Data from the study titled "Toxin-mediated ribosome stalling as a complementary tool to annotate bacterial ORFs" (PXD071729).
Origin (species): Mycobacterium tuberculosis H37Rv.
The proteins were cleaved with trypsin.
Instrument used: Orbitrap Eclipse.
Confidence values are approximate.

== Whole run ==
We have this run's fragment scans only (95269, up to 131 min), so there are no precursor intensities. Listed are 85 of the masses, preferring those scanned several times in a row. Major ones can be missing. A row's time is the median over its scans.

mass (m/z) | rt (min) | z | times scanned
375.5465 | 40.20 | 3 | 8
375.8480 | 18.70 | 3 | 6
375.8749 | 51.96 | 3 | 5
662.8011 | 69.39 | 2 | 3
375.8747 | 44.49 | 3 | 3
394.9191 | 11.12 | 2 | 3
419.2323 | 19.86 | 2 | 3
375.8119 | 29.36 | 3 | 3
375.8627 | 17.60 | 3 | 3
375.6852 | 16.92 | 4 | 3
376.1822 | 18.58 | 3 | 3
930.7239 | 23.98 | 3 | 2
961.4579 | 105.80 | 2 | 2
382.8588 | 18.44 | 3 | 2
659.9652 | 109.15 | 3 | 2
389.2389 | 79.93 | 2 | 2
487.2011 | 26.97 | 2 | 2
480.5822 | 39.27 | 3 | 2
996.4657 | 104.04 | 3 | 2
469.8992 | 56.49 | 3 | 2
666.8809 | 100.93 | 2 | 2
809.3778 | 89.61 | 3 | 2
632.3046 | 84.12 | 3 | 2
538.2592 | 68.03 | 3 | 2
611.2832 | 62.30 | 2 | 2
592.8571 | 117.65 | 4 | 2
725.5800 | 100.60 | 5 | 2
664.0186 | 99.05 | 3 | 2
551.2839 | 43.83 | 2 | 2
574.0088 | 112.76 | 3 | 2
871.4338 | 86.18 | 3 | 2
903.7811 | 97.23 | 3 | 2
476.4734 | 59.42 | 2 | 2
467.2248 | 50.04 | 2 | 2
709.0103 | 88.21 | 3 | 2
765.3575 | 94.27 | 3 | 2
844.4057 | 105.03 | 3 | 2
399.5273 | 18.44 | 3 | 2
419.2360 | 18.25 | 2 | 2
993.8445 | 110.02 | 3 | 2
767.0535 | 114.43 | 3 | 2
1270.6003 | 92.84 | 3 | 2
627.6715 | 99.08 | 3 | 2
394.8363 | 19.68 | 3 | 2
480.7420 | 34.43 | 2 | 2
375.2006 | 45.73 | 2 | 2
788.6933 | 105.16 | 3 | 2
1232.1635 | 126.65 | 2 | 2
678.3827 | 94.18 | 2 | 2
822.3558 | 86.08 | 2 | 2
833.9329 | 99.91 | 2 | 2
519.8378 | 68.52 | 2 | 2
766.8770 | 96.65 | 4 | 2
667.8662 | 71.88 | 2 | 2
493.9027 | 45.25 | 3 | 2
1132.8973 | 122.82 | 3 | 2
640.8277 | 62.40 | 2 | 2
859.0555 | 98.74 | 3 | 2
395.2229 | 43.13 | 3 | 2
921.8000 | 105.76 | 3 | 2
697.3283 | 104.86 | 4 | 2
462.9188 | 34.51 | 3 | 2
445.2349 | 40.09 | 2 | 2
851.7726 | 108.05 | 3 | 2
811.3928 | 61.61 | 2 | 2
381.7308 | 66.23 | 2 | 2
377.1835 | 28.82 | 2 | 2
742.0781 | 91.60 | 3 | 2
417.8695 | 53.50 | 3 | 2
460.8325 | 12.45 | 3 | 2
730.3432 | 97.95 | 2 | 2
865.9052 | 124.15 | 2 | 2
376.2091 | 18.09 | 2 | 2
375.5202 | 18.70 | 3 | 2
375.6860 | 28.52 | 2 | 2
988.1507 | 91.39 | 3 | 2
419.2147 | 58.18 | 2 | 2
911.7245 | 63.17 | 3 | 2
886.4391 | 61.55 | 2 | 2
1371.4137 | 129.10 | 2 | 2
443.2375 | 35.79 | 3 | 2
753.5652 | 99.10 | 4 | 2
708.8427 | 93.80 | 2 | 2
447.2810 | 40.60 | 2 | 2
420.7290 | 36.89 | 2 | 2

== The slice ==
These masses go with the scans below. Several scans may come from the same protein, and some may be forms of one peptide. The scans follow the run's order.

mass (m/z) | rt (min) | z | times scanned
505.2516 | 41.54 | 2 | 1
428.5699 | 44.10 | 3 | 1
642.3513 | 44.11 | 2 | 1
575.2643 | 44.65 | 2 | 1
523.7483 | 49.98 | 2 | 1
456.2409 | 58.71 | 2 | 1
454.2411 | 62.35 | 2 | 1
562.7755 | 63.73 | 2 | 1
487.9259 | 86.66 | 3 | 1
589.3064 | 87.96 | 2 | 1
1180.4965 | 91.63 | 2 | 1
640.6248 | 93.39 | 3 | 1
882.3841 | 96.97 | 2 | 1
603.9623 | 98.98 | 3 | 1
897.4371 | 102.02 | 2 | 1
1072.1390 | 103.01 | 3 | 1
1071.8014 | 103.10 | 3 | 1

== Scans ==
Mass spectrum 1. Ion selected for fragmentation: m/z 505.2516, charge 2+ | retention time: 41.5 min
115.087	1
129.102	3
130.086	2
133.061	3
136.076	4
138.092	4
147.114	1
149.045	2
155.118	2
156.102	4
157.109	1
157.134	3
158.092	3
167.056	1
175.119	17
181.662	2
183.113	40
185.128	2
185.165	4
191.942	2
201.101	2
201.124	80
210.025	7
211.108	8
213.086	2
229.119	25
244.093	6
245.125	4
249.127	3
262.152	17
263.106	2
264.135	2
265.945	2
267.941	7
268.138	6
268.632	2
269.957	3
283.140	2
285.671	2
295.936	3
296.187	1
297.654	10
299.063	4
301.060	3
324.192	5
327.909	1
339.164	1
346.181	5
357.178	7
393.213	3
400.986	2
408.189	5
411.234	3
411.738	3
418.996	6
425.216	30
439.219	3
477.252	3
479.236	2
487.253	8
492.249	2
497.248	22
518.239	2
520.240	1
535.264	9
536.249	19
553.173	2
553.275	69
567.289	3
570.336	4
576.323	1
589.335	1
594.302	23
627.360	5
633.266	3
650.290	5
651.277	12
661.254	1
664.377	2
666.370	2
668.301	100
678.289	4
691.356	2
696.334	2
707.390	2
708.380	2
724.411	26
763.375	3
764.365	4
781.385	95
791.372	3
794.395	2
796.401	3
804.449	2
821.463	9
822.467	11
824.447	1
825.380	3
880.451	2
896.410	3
Candidates, best first: {"EVLDQYSR": "near certain"}
Protein: Ribonucleoside-diphosphate reductase subunit alpha (nrdE, P9WH75)
Ions assigned:
ion	m/z
y5	668.301
y6	781.385
a2	201.124
y4	553.275
y3	425.216
b2	229.119
y4-NH3	536.249
y2	262.152
y1	175.119
y5-NH3	651.277
y4-H2O	535.264
b2-H2O	211.108
internal LDQ	357.178
y4-H2O²⁺	268.138
internal DQ	244.093
y5-H2O	650.290
y3-NH3	408.189
b3-H2O	324.192
y6-NH3	764.365
y2-NH3	245.125
imm Y	136.076
y6-H2O	763.375
b4-H2O	439.219
y1-NH3	158.092
y7	880.451
internal LDQY	520.240
y1-H2O	157.109
Another precursor seems to contribute: QRPDPPPPGPGQLR/3 at m/z 504.61, with b4 497.248, y5 570.336, b5 594.302, y6 627.360, b6 691.356, y7 724.411, y8 821.463

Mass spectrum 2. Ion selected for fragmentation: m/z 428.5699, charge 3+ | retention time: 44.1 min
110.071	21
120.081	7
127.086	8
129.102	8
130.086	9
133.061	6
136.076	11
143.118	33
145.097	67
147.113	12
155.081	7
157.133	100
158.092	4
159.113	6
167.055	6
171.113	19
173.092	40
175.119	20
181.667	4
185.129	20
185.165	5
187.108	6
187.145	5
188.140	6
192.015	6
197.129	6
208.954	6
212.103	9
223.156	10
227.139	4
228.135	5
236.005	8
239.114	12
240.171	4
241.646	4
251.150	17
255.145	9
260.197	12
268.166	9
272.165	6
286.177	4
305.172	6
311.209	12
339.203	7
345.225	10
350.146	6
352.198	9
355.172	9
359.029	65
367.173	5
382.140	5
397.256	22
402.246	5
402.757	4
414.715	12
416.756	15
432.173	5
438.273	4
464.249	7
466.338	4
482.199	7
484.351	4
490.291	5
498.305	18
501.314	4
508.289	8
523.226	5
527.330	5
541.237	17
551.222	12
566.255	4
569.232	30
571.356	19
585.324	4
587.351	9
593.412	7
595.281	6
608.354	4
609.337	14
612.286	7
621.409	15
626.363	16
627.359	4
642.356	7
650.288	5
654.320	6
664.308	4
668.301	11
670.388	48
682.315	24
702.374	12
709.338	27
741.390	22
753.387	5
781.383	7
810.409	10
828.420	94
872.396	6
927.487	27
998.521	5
Candidates, best first: {"ALTAVSDQTHIK": "near certain"}
Protein: Ribonucleoside-diphosphate reductase subunit alpha (nrdE, P9WH75)
Ions assigned:
ion	m/z
a2	157.133
y7	828.420
y8	927.487
y6	741.390
y3	397.256
imm H	110.071
b2	185.129
y4	498.305
y5	626.363
y5-NH3	609.337
y7²⁺	414.715
y1	147.113
y2	260.197
y7-H2O	810.409
y1-NH3	130.086
b3-H2O	268.166
internal THI	352.198
y1-H2O	129.102
p²⁺	642.356
b4-H2O	339.203
y8²⁺	464.249
internal DQTH	482.199
y5-NH3²⁺	305.172
internal QTH	367.173
y9	998.521
internal SDQT	432.173
b5-H2O	438.273
y5-H2O	608.354
b3	286.177

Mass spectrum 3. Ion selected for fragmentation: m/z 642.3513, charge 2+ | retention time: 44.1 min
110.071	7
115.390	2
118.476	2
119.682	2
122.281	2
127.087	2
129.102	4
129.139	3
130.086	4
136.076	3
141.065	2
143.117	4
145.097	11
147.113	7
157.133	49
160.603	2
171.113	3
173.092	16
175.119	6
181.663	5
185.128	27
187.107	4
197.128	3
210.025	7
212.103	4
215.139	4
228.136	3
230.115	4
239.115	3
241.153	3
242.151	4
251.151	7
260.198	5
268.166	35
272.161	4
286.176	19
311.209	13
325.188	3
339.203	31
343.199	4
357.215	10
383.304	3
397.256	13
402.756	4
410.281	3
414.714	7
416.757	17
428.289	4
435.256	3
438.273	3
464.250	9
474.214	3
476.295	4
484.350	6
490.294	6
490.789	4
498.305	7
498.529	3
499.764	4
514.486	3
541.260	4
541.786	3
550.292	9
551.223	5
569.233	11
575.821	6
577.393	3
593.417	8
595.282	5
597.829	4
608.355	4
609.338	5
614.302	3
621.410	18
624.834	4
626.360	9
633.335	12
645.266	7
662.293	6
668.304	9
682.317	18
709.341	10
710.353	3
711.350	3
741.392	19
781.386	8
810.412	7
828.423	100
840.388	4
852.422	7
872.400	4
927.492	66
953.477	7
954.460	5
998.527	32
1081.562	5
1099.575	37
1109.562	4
Same neutral mass as scan 2, at another charge and at about the same time. Recurring here: scan 2's y4, y5, y6, y7, y7²⁺, y8, y8²⁺ and y9.
Candidates, best first: {"ALTAVSDQTHIK": "near certain"}
Protein: Ribonucleoside-diphosphate reductase subunit alpha (nrdE, P9WH75)
Ions assigned:
ion	m/z
y7	828.423
y8	927.492
a2	157.133
y10	1099.575
b3-H2O	268.166
y9	998.527
b4-H2O	339.203
b2	185.128
b3	286.176
y6	741.392
internal TA	173.092
y3	397.256
internal TA-CO	145.097
b4	357.215
y5	626.360
y8²⁺	464.250
y10²⁺	550.292
y7-H2O	810.412
internal HI	251.151
y7²⁺	414.714
y4	498.305
imm H	110.071
y1	147.113
y10-H2O	1081.562
y2	260.198
y5-NH3	609.338
internal VS	187.107
internal AV-CO	143.117
internal QT-H2O	212.103
y5-H2O	608.355
internal TAV	272.161
internal LT	215.139
y1-NH3	130.086
y9²⁺	499.764
internal QT	230.115
y1-H2O	129.102
y11-H2O²⁺	597.829
b5-H2O	438.273
internal LT-H2O	197.128
internal TH	239.115
internal AV	171.113

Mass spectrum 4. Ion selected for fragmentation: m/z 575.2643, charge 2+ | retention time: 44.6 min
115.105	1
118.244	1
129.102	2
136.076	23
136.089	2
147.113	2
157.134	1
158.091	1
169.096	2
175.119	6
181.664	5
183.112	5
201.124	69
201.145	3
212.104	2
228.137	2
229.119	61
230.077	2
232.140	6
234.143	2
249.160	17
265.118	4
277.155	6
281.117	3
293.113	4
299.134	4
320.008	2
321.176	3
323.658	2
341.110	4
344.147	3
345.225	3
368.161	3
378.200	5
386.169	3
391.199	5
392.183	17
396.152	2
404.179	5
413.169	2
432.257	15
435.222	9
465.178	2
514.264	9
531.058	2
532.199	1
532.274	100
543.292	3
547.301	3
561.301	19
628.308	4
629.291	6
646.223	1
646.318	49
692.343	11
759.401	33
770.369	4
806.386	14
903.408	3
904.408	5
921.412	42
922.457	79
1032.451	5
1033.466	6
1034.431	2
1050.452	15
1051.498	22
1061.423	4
Candidates, best first: {"VEDNMESIGR": "near certain"}
Protein: Ribonucleoside-diphosphate reductase subunit alpha (nrdE, P9WH75)
Ions assigned:
ion	m/z
a2	201.124
b2	229.119
y8	921.412
y5	561.301
y4	432.257
y9	1050.452
y7	806.386
y6	692.343
y2	232.140
y1	175.119
y9-H2O	1032.451
y3	345.225
y5-H2O	543.292
b3	344.147
y8-H2O	903.408
y1-NH3	158.091
Another precursor seems to contribute: VEYLNPGGSSK/2 at m/z 575.79, with y1 147.113, y2 234.143, y3 321.176, y4 378.200, b3 392.183, y5 435.222, y6 532.274, y7 646.318, y8 759.401

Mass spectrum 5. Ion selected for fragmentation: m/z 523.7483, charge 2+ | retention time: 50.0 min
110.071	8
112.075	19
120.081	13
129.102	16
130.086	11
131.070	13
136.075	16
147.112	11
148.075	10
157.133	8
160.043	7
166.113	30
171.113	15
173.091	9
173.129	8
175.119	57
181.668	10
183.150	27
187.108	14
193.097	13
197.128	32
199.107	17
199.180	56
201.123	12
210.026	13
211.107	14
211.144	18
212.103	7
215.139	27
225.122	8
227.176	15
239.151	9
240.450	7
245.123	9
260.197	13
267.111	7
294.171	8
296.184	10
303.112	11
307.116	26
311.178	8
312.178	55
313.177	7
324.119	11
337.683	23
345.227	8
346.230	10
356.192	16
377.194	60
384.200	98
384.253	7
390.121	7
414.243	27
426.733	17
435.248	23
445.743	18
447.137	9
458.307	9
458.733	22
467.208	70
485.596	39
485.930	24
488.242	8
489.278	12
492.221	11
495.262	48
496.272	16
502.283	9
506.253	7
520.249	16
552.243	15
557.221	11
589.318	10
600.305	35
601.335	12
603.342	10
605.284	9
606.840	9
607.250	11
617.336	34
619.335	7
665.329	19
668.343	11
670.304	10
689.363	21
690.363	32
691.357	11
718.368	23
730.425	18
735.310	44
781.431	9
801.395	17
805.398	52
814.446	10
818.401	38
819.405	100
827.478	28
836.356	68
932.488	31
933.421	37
Candidates, best first: {"IPTQDDW(ox)R": "very likely"}
Protein: Ribonucleoside-diphosphate reductase subunit alpha (nrdE, P9WH75)
Ions assigned:
ion	m/z
y7²⁺	467.208
y6	836.356
y2	377.194
y1	175.119
y5	735.310
y7	933.421
a2	183.150
b2	211.144
y3	492.221
y4	607.250
b6	670.304

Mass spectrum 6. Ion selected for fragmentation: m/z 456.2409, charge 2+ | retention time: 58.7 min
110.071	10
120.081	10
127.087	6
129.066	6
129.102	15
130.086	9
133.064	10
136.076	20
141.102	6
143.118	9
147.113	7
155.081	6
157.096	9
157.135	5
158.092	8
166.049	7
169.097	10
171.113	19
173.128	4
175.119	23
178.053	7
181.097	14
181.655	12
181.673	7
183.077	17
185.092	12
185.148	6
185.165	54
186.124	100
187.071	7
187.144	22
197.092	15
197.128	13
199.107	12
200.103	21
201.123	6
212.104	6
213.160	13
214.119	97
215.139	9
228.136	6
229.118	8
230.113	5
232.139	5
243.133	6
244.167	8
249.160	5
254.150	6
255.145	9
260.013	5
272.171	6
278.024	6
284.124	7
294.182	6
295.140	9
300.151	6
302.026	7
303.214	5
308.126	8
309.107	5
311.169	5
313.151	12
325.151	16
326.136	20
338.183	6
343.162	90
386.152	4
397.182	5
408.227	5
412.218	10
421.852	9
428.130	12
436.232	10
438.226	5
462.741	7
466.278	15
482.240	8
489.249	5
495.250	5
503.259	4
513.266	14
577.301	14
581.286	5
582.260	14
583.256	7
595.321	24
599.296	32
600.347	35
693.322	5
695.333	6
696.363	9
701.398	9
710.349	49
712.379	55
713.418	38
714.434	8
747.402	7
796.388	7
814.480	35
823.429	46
Candidates, best first: {"AQIYAW(kyn)R": "toss-up"}
Protein: Ribonucleoside-diphosphate reductase subunit alpha (nrdE, P9WH75), if the peptide is right
Ions assigned:
ion	m/z
y5	712.379
y4	599.296
y1	175.119
b2	200.103
imm Y	136.076
b2-NH3	183.077
y3	436.232
y1-NH3	158.092
y4²⁺	300.151
y4-H2O	581.286

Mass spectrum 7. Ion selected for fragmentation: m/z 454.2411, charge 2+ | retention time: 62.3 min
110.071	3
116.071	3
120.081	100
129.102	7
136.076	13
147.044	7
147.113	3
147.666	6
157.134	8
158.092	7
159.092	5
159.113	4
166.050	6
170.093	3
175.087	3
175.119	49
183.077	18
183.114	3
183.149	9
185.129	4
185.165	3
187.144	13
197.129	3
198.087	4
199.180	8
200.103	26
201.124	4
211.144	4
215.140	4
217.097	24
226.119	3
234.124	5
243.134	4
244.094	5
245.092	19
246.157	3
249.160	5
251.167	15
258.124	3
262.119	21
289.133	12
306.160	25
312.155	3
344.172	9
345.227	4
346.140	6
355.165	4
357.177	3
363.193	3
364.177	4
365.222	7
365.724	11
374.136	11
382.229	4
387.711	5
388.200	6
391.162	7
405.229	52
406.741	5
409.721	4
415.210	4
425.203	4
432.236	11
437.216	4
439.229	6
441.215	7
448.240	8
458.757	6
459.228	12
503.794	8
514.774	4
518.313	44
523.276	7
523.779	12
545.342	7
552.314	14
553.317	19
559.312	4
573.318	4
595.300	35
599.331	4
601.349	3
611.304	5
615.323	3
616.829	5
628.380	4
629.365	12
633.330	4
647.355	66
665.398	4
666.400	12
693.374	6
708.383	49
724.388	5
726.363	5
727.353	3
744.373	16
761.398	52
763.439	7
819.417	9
Candidates, best first: {"AQIYAWR": "very likely"}
Protein: Ribonucleoside-diphosphate reductase subunit alpha (nrdE, P9WH75)
Ions assigned:
ion	m/z
y1	175.119
y5	708.383
y4	595.300
b2	200.103
b2-NH3	183.077
imm Y	136.076
b4-NH3	459.228
y3	432.236
y2-NH3	344.172
y6-NH3	819.417
y1-NH3	158.092
imm W	159.092
y3-NH3	415.210

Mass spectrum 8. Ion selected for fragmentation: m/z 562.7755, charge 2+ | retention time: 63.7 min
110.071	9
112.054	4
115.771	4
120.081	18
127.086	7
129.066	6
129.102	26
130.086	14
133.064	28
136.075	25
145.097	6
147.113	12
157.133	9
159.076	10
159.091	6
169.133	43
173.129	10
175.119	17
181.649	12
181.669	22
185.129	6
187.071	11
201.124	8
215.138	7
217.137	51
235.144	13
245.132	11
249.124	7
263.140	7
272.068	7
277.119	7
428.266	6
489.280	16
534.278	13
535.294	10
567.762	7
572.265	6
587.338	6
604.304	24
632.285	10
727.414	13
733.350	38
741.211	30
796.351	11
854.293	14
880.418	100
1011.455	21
Candidates, best first: {"IMFEDTVNR": "near certain"}
Protein: Ribonucleoside-diphosphate reductase subunit alpha (nrdE, P9WH75)
Ions assigned:
ion	m/z
y7	880.418
a2	217.137
y6	733.350
y5	604.304
y8	1011.455
imm F	120.081
y1	175.119
y4	489.280
b2	245.132

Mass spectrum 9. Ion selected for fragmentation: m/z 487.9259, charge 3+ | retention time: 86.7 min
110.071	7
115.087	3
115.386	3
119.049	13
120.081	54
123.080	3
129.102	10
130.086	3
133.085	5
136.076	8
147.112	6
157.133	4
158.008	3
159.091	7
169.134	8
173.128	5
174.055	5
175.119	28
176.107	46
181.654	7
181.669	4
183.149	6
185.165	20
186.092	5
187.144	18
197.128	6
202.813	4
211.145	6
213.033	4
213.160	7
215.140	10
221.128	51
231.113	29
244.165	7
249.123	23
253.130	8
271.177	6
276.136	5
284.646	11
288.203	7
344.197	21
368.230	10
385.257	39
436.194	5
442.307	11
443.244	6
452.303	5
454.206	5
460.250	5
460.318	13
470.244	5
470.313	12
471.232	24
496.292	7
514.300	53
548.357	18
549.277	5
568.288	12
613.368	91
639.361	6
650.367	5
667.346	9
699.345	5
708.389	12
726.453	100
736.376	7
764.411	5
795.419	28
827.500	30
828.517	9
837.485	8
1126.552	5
Candidates, best first: {"QRGEPVSC(cam)FLLR": "near certain"}
Protein: Ribonucleoside-diphosphate reductase subunit alpha (nrdE, P9WH75)
Ions assigned:
ion	m/z
imm F	120.081
y1	175.119
y6	795.419
b4	471.232
y4	548.357
y5	708.389
b5	568.288
b5²⁺	284.646
b6	667.346
b7-H2O	736.376
y2	288.203
y2-NH3	271.177
a6	639.361
b4-NH3	454.206
b5-NH3²⁺	276.136
Another precursor seems to contribute: FTLVEPLR/2 at m/z 487.79, with b2 249.123, y3 385.257, y4 514.300, y5 613.368, y6 726.453, y7 827.500

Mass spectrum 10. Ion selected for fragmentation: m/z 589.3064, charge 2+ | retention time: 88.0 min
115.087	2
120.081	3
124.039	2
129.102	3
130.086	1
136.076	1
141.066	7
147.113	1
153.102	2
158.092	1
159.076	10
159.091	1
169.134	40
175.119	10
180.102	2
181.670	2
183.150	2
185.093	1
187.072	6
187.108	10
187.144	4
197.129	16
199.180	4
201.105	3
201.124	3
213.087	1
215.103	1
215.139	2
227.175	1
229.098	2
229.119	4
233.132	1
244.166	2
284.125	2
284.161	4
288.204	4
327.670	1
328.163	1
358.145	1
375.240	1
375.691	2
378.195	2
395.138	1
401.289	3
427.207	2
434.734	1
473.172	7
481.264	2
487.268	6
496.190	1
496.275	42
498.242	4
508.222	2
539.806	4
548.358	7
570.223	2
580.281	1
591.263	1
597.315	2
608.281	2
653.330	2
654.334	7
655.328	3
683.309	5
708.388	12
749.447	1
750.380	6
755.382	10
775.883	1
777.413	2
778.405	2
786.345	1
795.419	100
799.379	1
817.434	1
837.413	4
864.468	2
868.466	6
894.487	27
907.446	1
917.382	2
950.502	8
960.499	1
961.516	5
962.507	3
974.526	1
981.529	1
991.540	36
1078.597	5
Against scan 9, the neutral mass is about 284.16 Da lighter. Shared peaks include that scan's y1, y2, y4, y5 and y6. Shifted by that mass: scan 9's b4 to 187.072 (b2 here), b5 to 284.125 (b3 here).
Candidates, best first: {"GEPVSC(cam)FLLR": "near certain"}
Protein: Ribonucleoside-diphosphate reductase subunit alpha (nrdE, P9WH75)
Ions assigned:
ion	m/z
y6	795.419
y8²⁺	496.275
internal PV-CO	169.134
y8	991.540
y7	894.487
internal PV	197.129
y5	708.388
y1	175.119
a2	159.076
internal VS	187.108
y4	548.358
y8-H2O²⁺	487.268
b2	187.072
internal PVS	284.161
internal LL-CO	199.180
y2	288.204
y3	401.289
imm F	120.081
b3	284.125
y6-H2O	777.413
internal SC(cam)FL	508.222
internal LL	227.175
y1-NH3	158.092
internal SC(cam)F	395.138
internal PVSC(cam)F	591.263
Another precursor seems to contribute: DVPMEDPILTGVAHDR/3 at m/z 588.96, with b2 215.103, y3 427.207, y4 498.242, y5 597.315, y6 654.334, y7 755.382, y8 868.466, y10 1078.597

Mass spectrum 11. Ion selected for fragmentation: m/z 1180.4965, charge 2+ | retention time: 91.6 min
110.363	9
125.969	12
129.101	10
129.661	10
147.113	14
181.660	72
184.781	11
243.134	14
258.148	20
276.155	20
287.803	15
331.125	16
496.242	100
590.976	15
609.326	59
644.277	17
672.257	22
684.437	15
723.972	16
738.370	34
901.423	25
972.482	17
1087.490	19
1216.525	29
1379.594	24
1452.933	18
Candidates, best first: {"MTNDNLEYYEDAYEIGYEK": "near certain"}
Protein: Ribonucleoside-diphosphate reductase subunit alpha (nrdE, P9WH75)
Ions assigned:
ion	m/z
y4	496.242
y5	609.326
y6	738.370
y10	1216.525
y7	901.423
y11	1379.594
b6-NH3	672.257
y2-H2O	258.148
y2	276.155
y9	1087.490
y8	972.482
internal TND	331.125
y1	147.113
internal LE	243.134
y1-H2O	129.101

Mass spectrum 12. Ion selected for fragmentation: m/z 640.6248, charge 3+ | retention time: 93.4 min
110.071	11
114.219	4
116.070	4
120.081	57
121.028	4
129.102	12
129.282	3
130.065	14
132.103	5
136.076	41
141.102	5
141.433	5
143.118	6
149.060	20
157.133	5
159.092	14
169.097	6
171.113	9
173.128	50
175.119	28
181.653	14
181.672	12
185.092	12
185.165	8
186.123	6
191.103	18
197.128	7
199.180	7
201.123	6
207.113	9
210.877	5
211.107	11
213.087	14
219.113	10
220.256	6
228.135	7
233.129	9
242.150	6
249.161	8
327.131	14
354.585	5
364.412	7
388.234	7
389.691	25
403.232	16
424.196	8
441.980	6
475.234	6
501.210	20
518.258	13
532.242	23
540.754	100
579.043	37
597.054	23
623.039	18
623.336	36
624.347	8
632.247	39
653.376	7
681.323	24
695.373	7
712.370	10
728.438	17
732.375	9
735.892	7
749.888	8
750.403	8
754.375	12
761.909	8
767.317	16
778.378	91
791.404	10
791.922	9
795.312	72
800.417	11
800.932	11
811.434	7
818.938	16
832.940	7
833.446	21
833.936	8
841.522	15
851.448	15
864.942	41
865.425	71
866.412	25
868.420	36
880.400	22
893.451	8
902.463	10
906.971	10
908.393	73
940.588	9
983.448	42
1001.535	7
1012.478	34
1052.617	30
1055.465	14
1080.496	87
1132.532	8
Candidates, best first: {"RNDDMYLFSPYDVER": "near certain"}
Protein: Ribonucleoside-diphosphate reductase subunit alpha (nrdE, P9WH75)
Ions assigned:
ion	m/z
y6	778.378
b7	908.393
b6	795.312
imm F	120.081
imm Y	136.076
b5	632.247
y8	1012.478
y1	175.119
y6²⁺	389.691
y5	681.323
a7	880.400
b4	501.210
a6	767.317
y3	403.232
b8	1055.465
y4	518.258
Another precursor seems to contribute: TVPDNMGMLFR/2 at m/z 640.81, with b2 201.123, y5 623.336, y6 754.375, y7 868.420, y8 983.448, y9 1080.496

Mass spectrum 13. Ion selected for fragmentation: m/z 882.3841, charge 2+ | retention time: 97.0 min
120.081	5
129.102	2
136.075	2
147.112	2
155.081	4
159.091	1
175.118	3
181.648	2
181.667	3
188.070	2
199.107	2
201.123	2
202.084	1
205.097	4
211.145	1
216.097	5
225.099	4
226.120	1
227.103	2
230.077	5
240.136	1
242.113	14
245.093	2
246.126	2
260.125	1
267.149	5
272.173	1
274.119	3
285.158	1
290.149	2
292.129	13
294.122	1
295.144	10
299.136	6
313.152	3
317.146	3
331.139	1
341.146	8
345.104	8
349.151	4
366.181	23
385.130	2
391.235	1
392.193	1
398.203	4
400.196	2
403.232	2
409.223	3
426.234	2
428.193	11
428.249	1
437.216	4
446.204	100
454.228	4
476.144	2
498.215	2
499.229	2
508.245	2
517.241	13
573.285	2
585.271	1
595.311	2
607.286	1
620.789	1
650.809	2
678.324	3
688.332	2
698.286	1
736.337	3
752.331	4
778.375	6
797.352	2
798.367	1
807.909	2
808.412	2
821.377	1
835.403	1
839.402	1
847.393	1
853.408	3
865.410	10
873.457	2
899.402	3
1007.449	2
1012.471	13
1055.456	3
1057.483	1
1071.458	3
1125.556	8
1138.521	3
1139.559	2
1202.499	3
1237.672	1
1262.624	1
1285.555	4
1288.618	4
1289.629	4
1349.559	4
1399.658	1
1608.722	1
Relative to scan 12, the neutral mass is about 156.10 Da lighter. Shared peaks include scan 12's y1, y3, y6 and y8. Moved by the same mass: scan 12's b4 to 345.104 (b3 here), b5 to 476.144 (b4 here).
Candidates, best first: {"NDDMYLFSPYDVER": "near certain"}
Protein: Ribonucleoside-diphosphate reductase subunit alpha (nrdE, P9WH75)
Ions assigned:
ion	m/z
y8	1012.471
y7	865.410
b3	345.104
y9	1125.556
y6	778.375
imm F	120.081
b2	230.077
y10+i	1289.629
y10	1288.618
y1	175.118
y3	403.232
imm Y	136.075
b4	476.144
y7-H2O	847.393
a2	202.084
Another precursor seems to contribute: SQTVFM(ox)GDFPMMTEK/2 at m/z 882.89, with y1 147.112, b2 216.097, b3 317.146, y4 508.245, y6 736.337, y9 1055.456, y11 1349.559

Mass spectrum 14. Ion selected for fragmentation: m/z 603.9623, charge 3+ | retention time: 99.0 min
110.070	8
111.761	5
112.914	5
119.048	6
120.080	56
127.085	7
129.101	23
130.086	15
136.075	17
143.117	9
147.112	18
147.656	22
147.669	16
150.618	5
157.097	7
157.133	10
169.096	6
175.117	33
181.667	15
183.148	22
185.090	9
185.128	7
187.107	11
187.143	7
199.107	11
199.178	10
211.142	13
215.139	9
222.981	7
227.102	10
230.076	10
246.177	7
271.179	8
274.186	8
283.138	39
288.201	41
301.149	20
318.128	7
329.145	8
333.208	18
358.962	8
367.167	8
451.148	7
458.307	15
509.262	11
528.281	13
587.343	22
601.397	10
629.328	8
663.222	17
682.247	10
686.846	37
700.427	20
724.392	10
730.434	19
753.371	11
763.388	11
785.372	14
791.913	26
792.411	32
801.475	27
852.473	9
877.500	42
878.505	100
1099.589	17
Candidates, best first: {"TM(ox)DSPDFAQTIEVAIR": "near certain"}
Protein: Ribonucleoside-diphosphate reductase subunit alpha (nrdE, P9WH75)
Ions assigned:
ion	m/z
imm F	120.080
y2	288.201
internal AQT-H2O	283.138
y1	175.117
y7	801.475
y5	587.343
y6	700.427
internal AQT	301.149
b6	663.222
y4	458.307
b2-CH4SO	185.090
y2-NH3	271.179
b4	451.148
Another precursor seems to contribute: GDGVFETLLVR/2 at m/z 603.33, with b3 230.076, y2 274.186, b4 329.145, y5 601.397, y6 730.434, y7 877.500

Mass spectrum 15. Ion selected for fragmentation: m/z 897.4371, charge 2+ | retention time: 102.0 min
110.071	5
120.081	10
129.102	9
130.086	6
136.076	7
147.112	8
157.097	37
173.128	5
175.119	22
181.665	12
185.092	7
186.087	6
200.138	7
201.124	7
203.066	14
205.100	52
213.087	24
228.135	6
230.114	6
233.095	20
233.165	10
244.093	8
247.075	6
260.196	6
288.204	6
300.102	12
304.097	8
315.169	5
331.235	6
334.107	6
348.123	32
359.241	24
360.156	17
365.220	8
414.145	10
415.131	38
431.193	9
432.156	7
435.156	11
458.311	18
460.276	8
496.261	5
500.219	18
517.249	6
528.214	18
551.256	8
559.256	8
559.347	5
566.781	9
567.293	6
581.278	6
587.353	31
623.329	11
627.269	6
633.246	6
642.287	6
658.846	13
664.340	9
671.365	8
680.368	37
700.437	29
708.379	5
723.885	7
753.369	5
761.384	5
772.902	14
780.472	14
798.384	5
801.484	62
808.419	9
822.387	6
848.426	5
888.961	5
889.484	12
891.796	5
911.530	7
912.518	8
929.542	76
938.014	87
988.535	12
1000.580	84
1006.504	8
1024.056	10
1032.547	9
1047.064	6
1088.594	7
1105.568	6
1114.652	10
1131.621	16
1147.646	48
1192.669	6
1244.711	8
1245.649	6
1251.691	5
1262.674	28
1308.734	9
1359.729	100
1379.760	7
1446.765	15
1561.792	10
Compared with scan 14, the neutral mass is about 16.01 Da lighter. Shared peaks include that scan's y1, y2, y4, y5, y6 and y7.
Candidates, best first: {"TMDSPDFAQTIEVAIR": "near certain"}
Protein: Ribonucleoside-diphosphate reductase subunit alpha (nrdE, P9WH75)
Ions assigned:
ion	m/z
y12	1359.729
y9	1000.580
y8	929.542
y7	801.484
a2	205.100
y10	1147.646
internal SP-CO	157.097
y12²⁺	680.368
b3	348.123
y5	587.353
y6	700.437
y11	1262.674
y3	359.241
internal PD	213.087
y1	175.119
b2	233.095
y4	458.311
internal PDF	360.156
y13	1446.765
internal DS	203.066
b4	435.156
y11-NH3²⁺	623.329
y14	1561.792
imm F	120.081
internal PDFA	431.193
y8-NH3	912.518
y12-H2O²⁺	671.365
internal PDFAQ	559.256
internal SP	185.092
y13²⁺	723.885
y8-H2O	911.530
internal MD	247.075
internal MDS	334.107
y2	288.204
y11-NH3	1245.649
internal QT	230.114
Another precursor seems to contribute: QGMDLVATPPVAMAGHSQGVLAVEALK/3 at m/z 897.47, with y1 147.112, b2 186.087, y2 260.196, y3 331.235, b4 432.156, y4 460.276, y5 559.347, y11 1114.652, y13 1308.734, y14 1379.760

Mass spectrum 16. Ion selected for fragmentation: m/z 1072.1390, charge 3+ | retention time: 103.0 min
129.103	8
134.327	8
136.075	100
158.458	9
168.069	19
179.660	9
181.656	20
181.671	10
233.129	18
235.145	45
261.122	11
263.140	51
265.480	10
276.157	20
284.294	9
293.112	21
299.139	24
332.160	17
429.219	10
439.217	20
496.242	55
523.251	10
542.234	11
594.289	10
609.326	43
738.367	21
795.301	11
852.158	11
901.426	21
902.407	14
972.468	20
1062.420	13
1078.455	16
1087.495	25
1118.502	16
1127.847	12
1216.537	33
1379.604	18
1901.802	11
Candidates, best first: {"VYYPAPYMTNDNLEYYEDAYEIGYEK at M+1": "near certain"}
Protein: Ribonucleoside-diphosphate reductase subunit alpha (nrdE, P9WH75)
Ions assigned:
ion	m/z
imm Y	136.075
y4	496.242
b2	263.140
a2	235.145
y5	609.326
y10	1216.537
y9	1087.495
y7	901.426
internal EY	293.112
y6	738.367
y8	972.468
y2	276.157
y3	439.217
y11	1379.604
internal YP-CO	233.129
internal YPA	332.160
internal YP	261.122
b5	594.289
b4	523.251
y1-H2O	129.103

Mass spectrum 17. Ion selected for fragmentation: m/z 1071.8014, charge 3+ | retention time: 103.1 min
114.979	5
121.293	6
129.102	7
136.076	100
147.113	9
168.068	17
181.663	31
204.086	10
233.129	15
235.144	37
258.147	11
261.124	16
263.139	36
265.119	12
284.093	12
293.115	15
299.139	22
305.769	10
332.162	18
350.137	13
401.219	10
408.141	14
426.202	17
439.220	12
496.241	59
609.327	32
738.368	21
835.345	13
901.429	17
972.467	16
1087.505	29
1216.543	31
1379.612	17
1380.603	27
Relative to scan 11, the neutral mass is about 853.40 Da heavier. Recurring here: scan 11's y4, y5, y6, y7, y8, y9, y10 and y11.
Candidates, best first: {"VYYPAPYMTNDNLEYYEDAYEIGYEK": "very likely"}
Protein: Ribonucleoside-diphosphate reductase subunit alpha (nrdE, P9WH75)
Ions assigned:
ion	m/z
imm Y	136.076
y4	496.241
a2	235.144
b2	263.139
y5	609.327
y10	1216.543
y9	1087.505
y6	738.368
internal YPA	332.162
b3	426.202
y11	1379.612
y7	901.429
internal YP	261.124
y8	972.467
internal YP-CO	233.129
internal EY	293.115
internal YED	408.141
internal DAY	350.137
internal EY-CO	265.119
y3	439.220
y2-H2O	258.147
y1	147.113
y1-H2O	129.102

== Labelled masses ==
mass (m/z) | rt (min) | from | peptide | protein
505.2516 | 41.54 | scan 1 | EVLDQYSR | nrdE
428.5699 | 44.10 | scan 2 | ALTAVSDQTHIK | nrdE
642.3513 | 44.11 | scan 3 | ALTAVSDQTHIK | nrdE
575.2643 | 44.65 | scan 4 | VEDNMESIGR | nrdE
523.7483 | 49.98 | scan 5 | IPTQDDW(ox)R | nrdE
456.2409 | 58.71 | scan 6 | AQIYAW(kyn)R (only a guess) | nrdE, if the peptide is right
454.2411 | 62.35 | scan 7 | AQIYAWR | nrdE
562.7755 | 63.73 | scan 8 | IMFEDTVNR | nrdE
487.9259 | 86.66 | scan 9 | QRGEPVSC(cam)FLLR | nrdE
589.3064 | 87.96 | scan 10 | GEPVSC(cam)FLLR | nrdE
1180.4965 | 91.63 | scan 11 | MTNDNLEYYEDAYEIGYEK | nrdE
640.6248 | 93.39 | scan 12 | RNDDMYLFSPYDVER | nrdE
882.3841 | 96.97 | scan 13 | NDDMYLFSPYDVER | nrdE
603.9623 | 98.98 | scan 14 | TM(ox)DSPDFAQTIEVAIR | nrdE
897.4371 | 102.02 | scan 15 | TMDSPDFAQTIEVAIR | nrdE
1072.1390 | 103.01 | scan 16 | VYYPAPYMTNDNLEYYEDAYEIGYEK at M+1 | nrdE
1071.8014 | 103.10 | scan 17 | VYYPAPYMTNDNLEYYEDAYEIGYEK | nrdE

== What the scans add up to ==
- Scans 1, 2, 3, 4, 5, 7, 8, 9, 10, 11, 12, 13, 14, 15, 16 and 17: 13 peptides of Ribonucleoside-diphosphate reductase subunit alpha (nrdE, P9WH75). These scans cover residues 86-93, 182-203, 313-327, 377-385, 436-463, 571-578, 631-656 and 690-696 of its 725 residues. Scan 6 may belong here too.